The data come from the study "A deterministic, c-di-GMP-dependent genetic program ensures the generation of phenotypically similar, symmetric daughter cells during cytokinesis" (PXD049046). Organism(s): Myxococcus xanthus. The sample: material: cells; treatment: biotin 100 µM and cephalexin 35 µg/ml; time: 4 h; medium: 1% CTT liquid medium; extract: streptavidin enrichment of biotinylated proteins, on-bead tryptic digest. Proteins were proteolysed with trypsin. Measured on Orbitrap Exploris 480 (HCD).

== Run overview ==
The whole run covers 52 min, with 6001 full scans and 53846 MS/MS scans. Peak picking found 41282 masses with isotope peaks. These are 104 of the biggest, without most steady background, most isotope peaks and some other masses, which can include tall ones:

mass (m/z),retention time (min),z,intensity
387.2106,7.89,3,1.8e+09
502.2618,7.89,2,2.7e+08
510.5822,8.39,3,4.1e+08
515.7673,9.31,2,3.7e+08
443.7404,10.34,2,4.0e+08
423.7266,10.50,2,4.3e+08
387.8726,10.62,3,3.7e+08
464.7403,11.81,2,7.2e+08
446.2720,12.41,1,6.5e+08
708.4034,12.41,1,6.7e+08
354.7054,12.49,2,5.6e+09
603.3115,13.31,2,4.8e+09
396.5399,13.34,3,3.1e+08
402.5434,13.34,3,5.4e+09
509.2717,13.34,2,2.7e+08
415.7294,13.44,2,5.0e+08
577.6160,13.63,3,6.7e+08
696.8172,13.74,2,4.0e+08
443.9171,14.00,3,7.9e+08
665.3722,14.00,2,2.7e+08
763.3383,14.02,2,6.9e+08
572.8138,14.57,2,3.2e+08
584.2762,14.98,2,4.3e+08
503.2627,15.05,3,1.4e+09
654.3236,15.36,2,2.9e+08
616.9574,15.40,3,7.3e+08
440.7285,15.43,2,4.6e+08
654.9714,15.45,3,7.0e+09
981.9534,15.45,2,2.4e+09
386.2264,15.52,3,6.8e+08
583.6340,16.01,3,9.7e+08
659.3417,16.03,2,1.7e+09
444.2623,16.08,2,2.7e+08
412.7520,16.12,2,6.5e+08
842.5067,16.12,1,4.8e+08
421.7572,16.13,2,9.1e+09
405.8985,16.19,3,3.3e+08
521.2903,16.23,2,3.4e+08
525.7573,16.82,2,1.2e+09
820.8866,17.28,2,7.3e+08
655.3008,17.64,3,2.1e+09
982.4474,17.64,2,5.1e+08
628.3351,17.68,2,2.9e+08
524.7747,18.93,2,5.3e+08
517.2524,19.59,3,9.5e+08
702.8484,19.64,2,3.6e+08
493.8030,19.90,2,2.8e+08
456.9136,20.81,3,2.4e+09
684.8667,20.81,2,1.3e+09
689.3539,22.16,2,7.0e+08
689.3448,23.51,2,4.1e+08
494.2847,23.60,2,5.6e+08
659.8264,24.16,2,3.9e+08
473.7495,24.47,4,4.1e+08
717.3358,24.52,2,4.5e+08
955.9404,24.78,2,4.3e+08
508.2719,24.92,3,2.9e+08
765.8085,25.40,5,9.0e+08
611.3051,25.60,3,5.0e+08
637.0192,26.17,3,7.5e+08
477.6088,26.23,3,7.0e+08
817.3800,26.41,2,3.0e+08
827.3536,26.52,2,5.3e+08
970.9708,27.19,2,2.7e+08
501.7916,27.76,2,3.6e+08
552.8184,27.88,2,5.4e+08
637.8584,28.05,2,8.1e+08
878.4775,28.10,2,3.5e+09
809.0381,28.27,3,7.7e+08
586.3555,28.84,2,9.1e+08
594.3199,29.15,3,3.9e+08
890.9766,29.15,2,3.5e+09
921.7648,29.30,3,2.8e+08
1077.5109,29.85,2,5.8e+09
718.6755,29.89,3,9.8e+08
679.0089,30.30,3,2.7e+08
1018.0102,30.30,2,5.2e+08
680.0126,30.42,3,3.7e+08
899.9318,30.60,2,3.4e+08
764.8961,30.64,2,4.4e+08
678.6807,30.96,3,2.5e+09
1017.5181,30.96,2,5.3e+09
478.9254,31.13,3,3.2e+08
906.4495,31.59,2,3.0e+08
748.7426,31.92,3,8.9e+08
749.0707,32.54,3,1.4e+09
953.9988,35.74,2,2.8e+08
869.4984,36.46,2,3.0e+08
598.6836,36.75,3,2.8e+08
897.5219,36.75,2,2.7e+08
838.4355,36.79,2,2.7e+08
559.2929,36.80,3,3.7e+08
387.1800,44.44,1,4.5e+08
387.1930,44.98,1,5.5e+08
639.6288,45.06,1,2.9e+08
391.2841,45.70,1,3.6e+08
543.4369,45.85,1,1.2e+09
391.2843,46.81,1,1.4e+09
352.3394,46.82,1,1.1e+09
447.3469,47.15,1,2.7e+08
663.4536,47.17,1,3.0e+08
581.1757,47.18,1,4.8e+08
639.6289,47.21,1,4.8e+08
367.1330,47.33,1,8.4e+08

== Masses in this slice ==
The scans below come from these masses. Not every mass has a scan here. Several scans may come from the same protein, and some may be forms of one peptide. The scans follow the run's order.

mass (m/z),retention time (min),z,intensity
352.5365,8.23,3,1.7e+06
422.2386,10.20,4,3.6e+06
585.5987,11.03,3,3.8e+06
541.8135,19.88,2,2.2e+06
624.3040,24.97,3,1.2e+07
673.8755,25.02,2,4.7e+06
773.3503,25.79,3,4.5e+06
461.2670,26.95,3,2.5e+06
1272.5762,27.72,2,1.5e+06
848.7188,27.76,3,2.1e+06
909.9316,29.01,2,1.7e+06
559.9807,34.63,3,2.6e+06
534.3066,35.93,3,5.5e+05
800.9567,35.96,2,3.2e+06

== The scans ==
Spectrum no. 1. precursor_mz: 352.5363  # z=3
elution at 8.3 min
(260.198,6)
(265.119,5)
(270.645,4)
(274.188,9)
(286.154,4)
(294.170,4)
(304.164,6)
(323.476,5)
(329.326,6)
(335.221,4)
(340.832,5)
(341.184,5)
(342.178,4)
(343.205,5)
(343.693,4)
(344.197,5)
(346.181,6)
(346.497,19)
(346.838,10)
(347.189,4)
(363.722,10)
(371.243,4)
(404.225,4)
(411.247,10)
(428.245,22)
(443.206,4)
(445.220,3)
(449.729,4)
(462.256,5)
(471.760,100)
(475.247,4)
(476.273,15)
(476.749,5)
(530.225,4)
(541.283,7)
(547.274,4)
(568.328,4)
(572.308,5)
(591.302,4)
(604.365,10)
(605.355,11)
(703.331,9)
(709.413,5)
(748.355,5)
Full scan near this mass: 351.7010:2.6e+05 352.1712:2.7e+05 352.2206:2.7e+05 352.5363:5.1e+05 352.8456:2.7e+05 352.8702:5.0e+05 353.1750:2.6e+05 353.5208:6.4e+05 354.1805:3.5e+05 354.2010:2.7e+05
Peak assignments: [(274.188, "y2"), (363.722, "y6^2+"), (371.243, "y3"), (428.245, "y7^2+"), (471.760, "y8^2+"), (709.413, "y6-NH3")]
Putative IDs: {"LSEAQRPVR": 0.98}

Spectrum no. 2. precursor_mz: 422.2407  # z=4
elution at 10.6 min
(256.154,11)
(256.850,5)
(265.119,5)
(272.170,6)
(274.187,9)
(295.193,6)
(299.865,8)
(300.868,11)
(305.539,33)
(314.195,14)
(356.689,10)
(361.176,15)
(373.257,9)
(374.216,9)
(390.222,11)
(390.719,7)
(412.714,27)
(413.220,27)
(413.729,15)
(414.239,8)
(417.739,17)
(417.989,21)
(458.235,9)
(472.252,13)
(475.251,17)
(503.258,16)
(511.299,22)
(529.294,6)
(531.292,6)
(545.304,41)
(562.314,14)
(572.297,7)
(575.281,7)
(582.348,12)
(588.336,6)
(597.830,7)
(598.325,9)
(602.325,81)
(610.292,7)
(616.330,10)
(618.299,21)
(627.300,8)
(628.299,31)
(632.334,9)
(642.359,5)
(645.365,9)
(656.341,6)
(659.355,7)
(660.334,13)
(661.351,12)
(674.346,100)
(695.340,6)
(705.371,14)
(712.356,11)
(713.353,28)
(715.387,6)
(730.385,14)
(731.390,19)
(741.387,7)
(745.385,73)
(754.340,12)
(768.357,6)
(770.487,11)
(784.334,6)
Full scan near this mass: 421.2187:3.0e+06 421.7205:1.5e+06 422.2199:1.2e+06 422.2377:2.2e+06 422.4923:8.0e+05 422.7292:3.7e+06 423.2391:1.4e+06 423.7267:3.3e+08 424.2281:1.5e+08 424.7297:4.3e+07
Peak assignments: [(274.187, "y2"), (417.739, "prec-H2O^4+"), (417.989, "prec-NH3^4+"), (458.235, "b4"), (597.830, "b11-H2O^2+"), (598.325, "b11-NH3^2+"), (642.359, "y6")]
Putative IDs: {"VSRDLGIRFAPAEVR": 0.25}
Probably mixed in: VAEGDVVR/2 at m/z 422.73, with y3 373.257, y5 545.304, y6 674.346, y7 745.385

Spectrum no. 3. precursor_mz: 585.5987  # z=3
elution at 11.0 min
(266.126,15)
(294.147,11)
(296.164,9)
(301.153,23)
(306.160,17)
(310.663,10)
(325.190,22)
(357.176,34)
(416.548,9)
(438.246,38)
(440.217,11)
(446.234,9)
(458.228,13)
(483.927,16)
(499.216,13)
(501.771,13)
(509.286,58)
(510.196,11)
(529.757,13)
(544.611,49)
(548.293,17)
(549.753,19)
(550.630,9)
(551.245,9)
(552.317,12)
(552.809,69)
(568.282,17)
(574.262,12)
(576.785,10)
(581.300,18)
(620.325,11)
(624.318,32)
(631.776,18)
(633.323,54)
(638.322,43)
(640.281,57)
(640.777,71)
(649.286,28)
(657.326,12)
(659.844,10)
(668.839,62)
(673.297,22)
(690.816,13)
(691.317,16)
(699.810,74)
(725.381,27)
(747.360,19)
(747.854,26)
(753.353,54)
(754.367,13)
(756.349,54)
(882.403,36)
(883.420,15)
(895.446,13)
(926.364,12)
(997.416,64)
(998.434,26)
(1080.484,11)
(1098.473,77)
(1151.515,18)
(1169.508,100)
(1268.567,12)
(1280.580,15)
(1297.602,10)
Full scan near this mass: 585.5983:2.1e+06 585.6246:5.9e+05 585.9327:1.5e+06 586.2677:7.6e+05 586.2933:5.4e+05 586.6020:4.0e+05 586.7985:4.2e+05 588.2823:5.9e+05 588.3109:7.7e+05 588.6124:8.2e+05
Peak assignments: [(266.126, "internal AGH"), (301.153, "internal TQA"), (310.663, "y6-H2O^2+"), (357.176, "b3"), (438.246, "y4"), (440.217, "b4-H2O"), (458.228, "b4"), (499.216, "y9^2+"), (509.286, "y5"), (568.282, "b5-H2O"), (620.325, "y6-H2O"), (638.322, "y6"), (640.777, "y12-NH3^2+"), (649.286, "y12^2+"), (657.326, "b6"), (690.816, "y13-H2O^2+"), (691.317, "y13-H2O^2+ isotope"), (699.810, "y13^2+"), (747.360, "y14-H2O^2+"), (753.353, "y7"), (756.349, "y14^2+"), (882.403, "y8"), (997.416, "y9"), (1098.473, "y10"), (1151.515, "y11-H2O"), (1169.508, "y11")]
Putative IDs: {"DQLTQATDEDEAGHPK": 0.99}

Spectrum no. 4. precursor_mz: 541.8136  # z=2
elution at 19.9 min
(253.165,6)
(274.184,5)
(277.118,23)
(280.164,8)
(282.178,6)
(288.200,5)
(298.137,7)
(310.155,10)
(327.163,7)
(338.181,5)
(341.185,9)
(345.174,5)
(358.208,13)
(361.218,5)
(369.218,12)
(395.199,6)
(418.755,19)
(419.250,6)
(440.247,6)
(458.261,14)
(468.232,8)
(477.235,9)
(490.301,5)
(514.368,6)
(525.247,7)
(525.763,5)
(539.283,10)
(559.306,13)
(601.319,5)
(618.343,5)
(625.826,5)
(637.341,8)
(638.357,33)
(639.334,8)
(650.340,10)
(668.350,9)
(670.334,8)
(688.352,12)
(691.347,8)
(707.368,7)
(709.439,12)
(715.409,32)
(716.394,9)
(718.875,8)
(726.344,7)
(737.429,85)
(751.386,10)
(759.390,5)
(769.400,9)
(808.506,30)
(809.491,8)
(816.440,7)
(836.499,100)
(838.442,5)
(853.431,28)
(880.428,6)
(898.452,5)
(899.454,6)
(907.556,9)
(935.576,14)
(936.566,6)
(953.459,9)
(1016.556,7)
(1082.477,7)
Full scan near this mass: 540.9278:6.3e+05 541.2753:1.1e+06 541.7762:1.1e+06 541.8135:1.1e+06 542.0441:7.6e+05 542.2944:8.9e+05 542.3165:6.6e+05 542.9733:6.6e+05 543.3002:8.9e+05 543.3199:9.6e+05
Peak assignments: [(253.165, "b2-NH3"), (369.218, "b7^2+"), (418.755, "b8^2+"), (638.357, "b6"), (709.439, "a7"), (716.394, "y7"), (737.429, "b7"), (808.506, "a8"), (836.499, "b8"), (935.576, "b9")]
Putative IDs: {"LRPGDVVVVE": 0.98}

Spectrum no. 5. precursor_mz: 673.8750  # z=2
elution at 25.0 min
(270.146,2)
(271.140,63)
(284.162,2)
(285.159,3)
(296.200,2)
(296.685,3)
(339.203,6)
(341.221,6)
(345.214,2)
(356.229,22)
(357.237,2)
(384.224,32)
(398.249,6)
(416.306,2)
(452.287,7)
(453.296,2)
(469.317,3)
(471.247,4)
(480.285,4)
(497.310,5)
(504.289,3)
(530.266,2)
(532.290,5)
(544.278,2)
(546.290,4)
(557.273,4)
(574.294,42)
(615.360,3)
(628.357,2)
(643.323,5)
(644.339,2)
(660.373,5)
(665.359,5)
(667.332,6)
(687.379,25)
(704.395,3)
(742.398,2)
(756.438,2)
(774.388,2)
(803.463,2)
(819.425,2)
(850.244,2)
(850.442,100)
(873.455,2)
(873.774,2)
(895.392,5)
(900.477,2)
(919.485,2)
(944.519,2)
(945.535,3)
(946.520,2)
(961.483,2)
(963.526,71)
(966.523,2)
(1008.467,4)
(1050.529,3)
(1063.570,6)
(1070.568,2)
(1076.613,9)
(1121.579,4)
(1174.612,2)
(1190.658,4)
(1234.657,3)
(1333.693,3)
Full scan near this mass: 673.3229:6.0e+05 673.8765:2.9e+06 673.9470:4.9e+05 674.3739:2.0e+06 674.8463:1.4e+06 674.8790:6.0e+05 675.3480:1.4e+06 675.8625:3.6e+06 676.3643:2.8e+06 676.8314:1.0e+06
Peak assignments: [(271.140, "b3"), (341.221, "internal NII"), (356.229, "a4"), (384.224, "b4"), (480.285, "b5-NH3"), (497.310, "b5"), (557.273, "y5-NH3"), (574.294, "y5"), (660.373, "b6"), (665.359, "prec-NH3^2+"), (687.379, "y6"), (850.442, "y7"), (963.526, "y8"), (1076.613, "y9"), (1190.658, "y10")]
Putative IDs: {"GVNIIYLPNSTR": 0.99}

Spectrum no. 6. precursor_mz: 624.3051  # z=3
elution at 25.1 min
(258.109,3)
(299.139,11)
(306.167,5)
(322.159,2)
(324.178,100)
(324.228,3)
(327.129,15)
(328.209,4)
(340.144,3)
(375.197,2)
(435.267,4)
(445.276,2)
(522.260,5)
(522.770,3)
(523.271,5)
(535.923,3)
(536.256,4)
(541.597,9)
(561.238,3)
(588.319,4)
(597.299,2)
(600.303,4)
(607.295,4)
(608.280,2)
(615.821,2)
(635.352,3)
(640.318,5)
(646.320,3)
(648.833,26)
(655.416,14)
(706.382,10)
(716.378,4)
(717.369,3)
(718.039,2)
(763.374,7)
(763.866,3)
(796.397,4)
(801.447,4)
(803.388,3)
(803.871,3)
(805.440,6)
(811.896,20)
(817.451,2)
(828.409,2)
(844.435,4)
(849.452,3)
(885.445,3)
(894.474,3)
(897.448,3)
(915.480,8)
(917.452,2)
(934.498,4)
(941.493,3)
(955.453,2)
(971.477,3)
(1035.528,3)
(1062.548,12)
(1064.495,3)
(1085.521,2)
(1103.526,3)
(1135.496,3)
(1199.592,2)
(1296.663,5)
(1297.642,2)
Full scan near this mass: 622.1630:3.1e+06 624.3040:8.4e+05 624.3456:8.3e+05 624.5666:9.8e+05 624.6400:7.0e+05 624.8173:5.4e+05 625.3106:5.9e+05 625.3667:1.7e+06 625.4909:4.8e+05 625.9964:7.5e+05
Peak assignments: [(327.129, "internal PND"), (523.271, "y8-NH3^2+"), (541.597, "y13^3+"), (561.238, "internal PNDPH"), (588.319, "y4"), (600.303, "y9^2+"), (640.318, "y10-NH3^2+"), (648.833, "y10^2+"), (716.378, "y5"), (763.374, "y12^2+"), (803.388, "y13-NH3^2+"), (811.896, "y13^2+"), (844.435, "y6"), (915.480, "y7"), (1062.548, "y8"), (1199.592, "y9"), (1296.663, "y10")]
Putative IDs: {"FTPNDPHFAQQWNLR": 0.99}

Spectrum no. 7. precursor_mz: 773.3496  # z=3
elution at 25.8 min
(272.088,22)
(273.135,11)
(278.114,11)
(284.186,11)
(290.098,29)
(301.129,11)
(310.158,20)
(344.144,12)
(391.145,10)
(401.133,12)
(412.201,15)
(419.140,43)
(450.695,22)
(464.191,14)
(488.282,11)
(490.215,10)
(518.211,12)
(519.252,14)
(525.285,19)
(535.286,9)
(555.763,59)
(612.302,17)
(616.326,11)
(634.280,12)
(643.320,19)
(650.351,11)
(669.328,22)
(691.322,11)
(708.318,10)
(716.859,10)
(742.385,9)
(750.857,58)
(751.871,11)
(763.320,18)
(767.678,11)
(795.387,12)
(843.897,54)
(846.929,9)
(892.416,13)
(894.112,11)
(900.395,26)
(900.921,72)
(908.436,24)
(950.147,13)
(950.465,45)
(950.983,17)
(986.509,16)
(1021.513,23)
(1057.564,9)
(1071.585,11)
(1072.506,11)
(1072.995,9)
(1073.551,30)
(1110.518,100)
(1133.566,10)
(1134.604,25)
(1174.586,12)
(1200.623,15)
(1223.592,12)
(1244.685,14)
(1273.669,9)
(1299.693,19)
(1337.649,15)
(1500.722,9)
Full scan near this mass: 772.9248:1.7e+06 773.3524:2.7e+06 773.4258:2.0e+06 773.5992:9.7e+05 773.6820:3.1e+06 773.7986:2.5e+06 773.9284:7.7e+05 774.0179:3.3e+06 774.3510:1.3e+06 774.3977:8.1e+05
Peak assignments: [(272.088, "b3-H2O"), (273.135, "internal NW-CO"), (278.114, "internal YN"), (290.098, "b3"), (301.129, "internal NW"), (344.144, "internal DEV"), (391.145, "a4"), (401.133, "b4-H2O"), (419.140, "b4"), (450.695, "y8^2+"), (464.191, "internal NWY"), (490.215, "a5"), (518.211, "b5"), (519.252, "y5"), (555.763, "y10^2+"), (612.302, "y11^2+"), (634.280, "y6"), (669.328, "y12^2+"), (750.857, "y13^2+"), (763.320, "y7"), (767.678, "prec-NH3^3+"), (843.897, "y14^2+"), (892.416, "y15-NH3^2+"), (900.921, "y15^2+"), (950.465, "y16^2+"), (1110.518, "y10"), (1223.592, "y11"), (1337.649, "y12"), (1500.722, "y13")]
Putative IDs: {"SSDEVNWYNLPIHEDGSEAR": 0.99}

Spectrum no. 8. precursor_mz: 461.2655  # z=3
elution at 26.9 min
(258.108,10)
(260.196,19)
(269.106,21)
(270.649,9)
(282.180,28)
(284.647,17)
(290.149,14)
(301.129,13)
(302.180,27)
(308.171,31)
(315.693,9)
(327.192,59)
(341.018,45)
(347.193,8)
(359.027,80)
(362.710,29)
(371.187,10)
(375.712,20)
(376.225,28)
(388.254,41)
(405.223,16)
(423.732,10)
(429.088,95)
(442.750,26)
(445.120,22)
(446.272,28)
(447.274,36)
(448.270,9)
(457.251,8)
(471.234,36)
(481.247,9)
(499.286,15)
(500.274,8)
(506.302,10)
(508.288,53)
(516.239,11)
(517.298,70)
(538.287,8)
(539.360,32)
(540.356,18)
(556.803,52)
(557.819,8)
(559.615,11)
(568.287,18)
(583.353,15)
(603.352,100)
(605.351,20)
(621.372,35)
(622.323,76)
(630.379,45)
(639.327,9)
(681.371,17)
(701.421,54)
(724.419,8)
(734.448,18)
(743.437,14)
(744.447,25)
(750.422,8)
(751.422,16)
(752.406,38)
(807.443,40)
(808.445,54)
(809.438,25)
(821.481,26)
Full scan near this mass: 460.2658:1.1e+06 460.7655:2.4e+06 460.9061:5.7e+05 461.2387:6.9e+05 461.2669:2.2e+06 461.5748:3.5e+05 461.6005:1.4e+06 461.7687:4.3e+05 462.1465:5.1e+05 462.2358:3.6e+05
Peak assignments: [(258.108, "internal EGA"), (260.196, "y2"), (282.180, "internal PIA"), (284.647, "b5^2+"), (308.171, "b3"), (315.693, "y6^2+"), (388.254, "y4"), (447.274, "y9-H2O^2+"), (471.234, "b4"), (499.286, "y5-H2O"), (500.274, "y5-NH3"), (517.298, "y5"), (568.287, "b5"), (630.379, "y6"), (681.371, "b6"), (701.421, "y7"), (752.406, "b7")]
Putative IDs: {"GIHYPIALEGALK": 0.99}

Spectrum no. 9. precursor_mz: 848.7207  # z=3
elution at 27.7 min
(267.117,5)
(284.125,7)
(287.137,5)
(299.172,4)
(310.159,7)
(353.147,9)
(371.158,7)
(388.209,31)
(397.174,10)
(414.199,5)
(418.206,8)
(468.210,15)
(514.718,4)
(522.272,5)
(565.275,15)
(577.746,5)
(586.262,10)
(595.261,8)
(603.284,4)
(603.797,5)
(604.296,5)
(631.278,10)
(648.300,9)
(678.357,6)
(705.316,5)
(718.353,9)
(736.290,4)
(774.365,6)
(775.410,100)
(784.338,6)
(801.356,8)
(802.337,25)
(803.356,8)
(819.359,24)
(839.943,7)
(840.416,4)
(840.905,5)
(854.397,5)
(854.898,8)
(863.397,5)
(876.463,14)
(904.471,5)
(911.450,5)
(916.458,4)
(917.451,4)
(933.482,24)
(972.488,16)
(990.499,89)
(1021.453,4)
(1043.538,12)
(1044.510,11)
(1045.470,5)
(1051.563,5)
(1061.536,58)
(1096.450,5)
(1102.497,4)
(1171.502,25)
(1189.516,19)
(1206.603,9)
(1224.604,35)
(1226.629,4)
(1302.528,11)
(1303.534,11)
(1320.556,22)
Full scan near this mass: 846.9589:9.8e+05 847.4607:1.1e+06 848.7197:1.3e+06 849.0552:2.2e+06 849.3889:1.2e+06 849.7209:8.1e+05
Peak assignments: [(284.125, "internal PEG"), (287.137, "y2-NH3"), (299.172, "b3"), (371.158, "internal PEGS"), (388.209, "y6^2+"), (397.174, "b4-NH3"), (414.199, "b4"), (418.206, "y3"), (468.210, "b5-NH3"), (522.272, "y10-H2O^2+"), (565.275, "y4"), (603.797, "y11-H2O^2+"), (604.296, "y11-NH3^2+"), (631.278, "b6-NH3"), (648.300, "b6"), (678.357, "y5"), (705.316, "b7"), (775.410, "y6"), (801.356, "b8-H2O"), (802.337, "b8-NH3"), (819.359, "b8"), (854.397, "y16-H2O^2+"), (854.898, "y16-H2O^2+ isotope"), (863.397, "y16^2+"), (876.463, "y7"), (916.458, "y8-NH3"), (933.482, "y8"), (972.488, "y9-H2O"), (990.499, "y9"), (1021.453, "y19-H2O^2+"), (1043.538, "y10-H2O"), (1044.510, "y10-NH3"), (1045.470, "b10"), (1061.536, "y10"), (1171.502, "b12-H2O"), (1189.516, "b12"), (1206.603, "y11-H2O"), (1224.604, "y11"), (1303.534, "b13-NH3"), (1320.556, "b13")]
Putative IDs: {"QGLDAYGNPEGSMYAGGTPLFNER": 0.99}

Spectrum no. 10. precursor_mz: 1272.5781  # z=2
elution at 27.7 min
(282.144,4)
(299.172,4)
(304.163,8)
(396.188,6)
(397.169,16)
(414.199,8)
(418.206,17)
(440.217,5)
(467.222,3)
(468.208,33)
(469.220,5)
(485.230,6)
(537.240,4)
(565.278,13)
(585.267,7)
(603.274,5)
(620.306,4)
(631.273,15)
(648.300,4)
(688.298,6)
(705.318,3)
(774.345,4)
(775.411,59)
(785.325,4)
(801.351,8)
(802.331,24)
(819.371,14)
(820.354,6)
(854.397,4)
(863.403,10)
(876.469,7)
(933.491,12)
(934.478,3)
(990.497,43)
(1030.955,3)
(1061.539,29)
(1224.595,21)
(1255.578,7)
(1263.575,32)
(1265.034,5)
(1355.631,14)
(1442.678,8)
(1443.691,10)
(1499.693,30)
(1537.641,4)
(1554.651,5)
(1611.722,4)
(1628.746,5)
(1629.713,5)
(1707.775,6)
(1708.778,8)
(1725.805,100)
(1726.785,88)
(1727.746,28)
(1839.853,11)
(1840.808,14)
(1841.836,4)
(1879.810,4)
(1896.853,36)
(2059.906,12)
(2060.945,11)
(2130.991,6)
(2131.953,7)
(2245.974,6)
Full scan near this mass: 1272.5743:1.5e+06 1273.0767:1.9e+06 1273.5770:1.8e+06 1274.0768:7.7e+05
Same neutral mass as scan 9, in a different charge state and at about the same time. The peaks in common include that scan's y4, y6, y7, y8, y9, y10, y11 and y16^2+.
Peak assignments: [(282.144, "b3-NH3"), (299.172, "b3"), (304.163, "y2"), (396.188, "b4-H2O"), (397.169, "b4-NH3"), (414.199, "b4"), (418.206, "y3"), (467.222, "b5-H2O"), (468.208, "b5-NH3"), (485.230, "b5"), (565.278, "y4"), (620.306, "a6"), (631.273, "b6-NH3"), (648.300, "b6"), (688.298, "b7-NH3"), (705.318, "b7"), (775.411, "y6"), (801.351, "b8-H2O"), (802.331, "b8-NH3"), (819.371, "b8"), (854.397, "y16-H2O^2+"), (863.403, "y16^2+"), (876.469, "y7"), (933.491, "y8"), (990.497, "y9"), (1061.539, "y10"), (1224.595, "y11"), (1263.575, "prec-H2O^2+"), (1355.631, "y12"), (1442.678, "y13"), (1443.691, "y13 isotope"), (1499.693, "y14"), (1537.641, "b15-NH3"), (1554.651, "b15"), (1611.722, "y15-NH3"), (1628.746, "y15"), (1707.775, "y16-H2O"), (1708.778, "y16-NH3"), (1725.805, "y16"), (1839.853, "y17"), (1879.810, "y18-NH3"), (1896.853, "y18"), (2059.906, "y19"), (2130.991, "y20"), (2245.974, "y21")]
Putative IDs: {"QGLDAYGNPEGSMYAGGTPLFNER": 0.99}

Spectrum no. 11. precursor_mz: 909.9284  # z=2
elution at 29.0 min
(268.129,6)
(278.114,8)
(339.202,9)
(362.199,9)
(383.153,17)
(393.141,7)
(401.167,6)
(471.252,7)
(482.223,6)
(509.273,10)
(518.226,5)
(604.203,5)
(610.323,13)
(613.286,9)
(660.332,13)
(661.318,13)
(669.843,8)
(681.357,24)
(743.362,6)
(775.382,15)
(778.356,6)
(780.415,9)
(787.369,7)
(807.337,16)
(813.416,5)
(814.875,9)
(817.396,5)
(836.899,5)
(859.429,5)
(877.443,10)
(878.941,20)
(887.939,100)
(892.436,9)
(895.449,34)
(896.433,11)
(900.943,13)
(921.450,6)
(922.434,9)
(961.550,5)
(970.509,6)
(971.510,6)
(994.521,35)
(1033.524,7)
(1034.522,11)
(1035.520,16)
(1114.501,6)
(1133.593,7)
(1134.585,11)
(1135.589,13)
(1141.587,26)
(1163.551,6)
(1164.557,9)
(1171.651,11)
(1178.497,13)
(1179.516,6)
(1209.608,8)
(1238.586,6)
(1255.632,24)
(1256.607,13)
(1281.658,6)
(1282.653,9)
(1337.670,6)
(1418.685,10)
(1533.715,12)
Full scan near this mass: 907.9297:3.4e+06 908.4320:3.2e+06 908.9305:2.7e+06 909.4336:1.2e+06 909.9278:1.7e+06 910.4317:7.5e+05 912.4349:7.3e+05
Peak assignments: [(268.129, "b3-H2O"), (362.199, "y3"), (383.153, "b4-H2O"), (393.141, "internal DYN"), (401.167, "b4"), (509.273, "y4"), (610.323, "y5"), (681.357, "y6"), (780.415, "y7"), (807.337, "b7-H2O"), (836.899, "y15-NH3^2+"), (877.443, "y8-H2O"), (895.449, "y8"), (994.521, "y9"), (1141.587, "y10"), (1238.586, "y11-NH3"), (1255.632, "y11"), (1418.685, "y12"), (1533.715, "y13")]
Putative IDs: {"EGVDYNFVDVATFQSK": 0.99}

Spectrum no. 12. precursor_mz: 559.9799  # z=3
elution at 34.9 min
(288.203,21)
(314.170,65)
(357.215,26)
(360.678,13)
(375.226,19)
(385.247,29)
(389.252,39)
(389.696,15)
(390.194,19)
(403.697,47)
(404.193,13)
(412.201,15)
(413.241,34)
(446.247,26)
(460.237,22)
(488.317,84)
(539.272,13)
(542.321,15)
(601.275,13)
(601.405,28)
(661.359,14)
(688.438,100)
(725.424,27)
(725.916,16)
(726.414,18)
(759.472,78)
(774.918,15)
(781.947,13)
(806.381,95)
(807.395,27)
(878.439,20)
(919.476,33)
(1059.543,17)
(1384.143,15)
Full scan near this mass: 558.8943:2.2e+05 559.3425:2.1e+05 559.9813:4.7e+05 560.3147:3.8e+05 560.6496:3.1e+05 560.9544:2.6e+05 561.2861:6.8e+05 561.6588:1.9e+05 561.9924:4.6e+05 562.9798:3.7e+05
Peak assignments: [(288.203, "y2"), (314.170, "internal ELA"), (385.247, "internal LASL"), (389.252, "y3"), (403.697, "b8^2+"), (460.237, "b9^2+"), (488.317, "y4"), (539.272, "b11^2+"), (601.405, "y5"), (688.438, "y6"), (759.472, "y7"), (806.381, "b8"), (919.476, "b9")]
Putative IDs: {"SPGAHLNELASLVTIR": 0.90}

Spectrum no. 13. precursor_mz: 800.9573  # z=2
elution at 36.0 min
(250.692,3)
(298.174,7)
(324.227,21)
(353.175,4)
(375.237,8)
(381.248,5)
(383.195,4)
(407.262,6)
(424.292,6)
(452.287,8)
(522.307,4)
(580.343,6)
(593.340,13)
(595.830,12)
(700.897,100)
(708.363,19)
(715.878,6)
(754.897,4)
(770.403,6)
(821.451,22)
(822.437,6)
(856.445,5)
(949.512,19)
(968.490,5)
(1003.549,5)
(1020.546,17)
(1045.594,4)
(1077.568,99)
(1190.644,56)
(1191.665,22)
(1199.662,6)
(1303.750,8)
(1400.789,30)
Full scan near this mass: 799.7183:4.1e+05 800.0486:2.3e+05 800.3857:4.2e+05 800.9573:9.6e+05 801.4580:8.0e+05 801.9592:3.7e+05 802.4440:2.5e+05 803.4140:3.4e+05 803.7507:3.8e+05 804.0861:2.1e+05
Peak assignments: [(298.174, "b3"), (324.227, "internal PLL"), (375.237, "y3"), (381.248, "internal PLLG"), (452.287, "internal PLLGA"), (522.307, "y4"), (580.343, "internal PLLGAQ"), (593.340, "y5"), (595.830, "y11^2+"), (700.897, "y13^2+"), (708.363, "y6"), (821.451, "y7"), (949.512, "y8"), (1020.546, "y9"), (1077.568, "y10"), (1190.644, "y11"), (1303.750, "y12"), (1400.789, "y13")]
Putative IDs: {"TVPLLGAQLDAFSLR": 0.99}

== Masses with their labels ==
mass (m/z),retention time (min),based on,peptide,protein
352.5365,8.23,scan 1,LSEAQRPVR,glmS
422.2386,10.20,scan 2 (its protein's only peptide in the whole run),VSRDLGIRFAPAEVR (only a guess),"Uncharacterized protein (A0AAE6FX44), if the peptide is right (rests on one peptide)"
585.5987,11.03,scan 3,DQLTQATDEDEAGHPK,Uncharacterized protein (Q1CWH6)
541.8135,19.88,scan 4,LRPGDVVVVE,Sugar ABC transporter substrate-binding protein (A0A4Y6CMW7)
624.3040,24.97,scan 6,FTPNDPHFAQQWNLR,"Peptidase, S8A (Subtilisin) subfamily (Q1D789)"
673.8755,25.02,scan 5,GVNIIYLPNSTR,Uncharacterized protein (Q1CWH6)
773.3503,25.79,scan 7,SSDEVNWYNLPIHEDGSEAR,Uncharacterized protein (Q1CWH6)
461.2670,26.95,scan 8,GIHYPIALEGALK,glmS
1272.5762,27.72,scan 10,QGLDAYGNPEGSMYAGGTPLFNER,Uncharacterized protein (A0A7Y4IQU6)
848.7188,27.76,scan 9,QGLDAYGNPEGSMYAGGTPLFNER,Uncharacterized protein (A0A7Y4IQU6)
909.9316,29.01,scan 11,EGVDYNFVDVATFQSK,gmk
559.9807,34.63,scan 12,SPGAHLNELASLVTIR,Uncharacterized protein (Q1CWH6)
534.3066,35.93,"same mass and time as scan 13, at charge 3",TVPLLGAQLDAFSLR,Uncharacterized protein (Q1CWH6)
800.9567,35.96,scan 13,TVPLLGAQLDAFSLR,Uncharacterized protein (Q1CWH6)

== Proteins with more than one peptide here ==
- Scans 1 and 8: 2 peptides of Glutamine--fructose-6-phosphate aminotransferase [isomerizing] (glmS, Q1DF02). These scans cover residues 247-255 and 501-513 of its 636 residues.
- Scans 3, 5, 7, 12 and 13: 5 peptides of Uncharacterized protein (MXAN_7134, Q1CWH6). These scans cover residues 56-75, 156-167, 197-212, 217-231 and 243-258 of its 258 residues.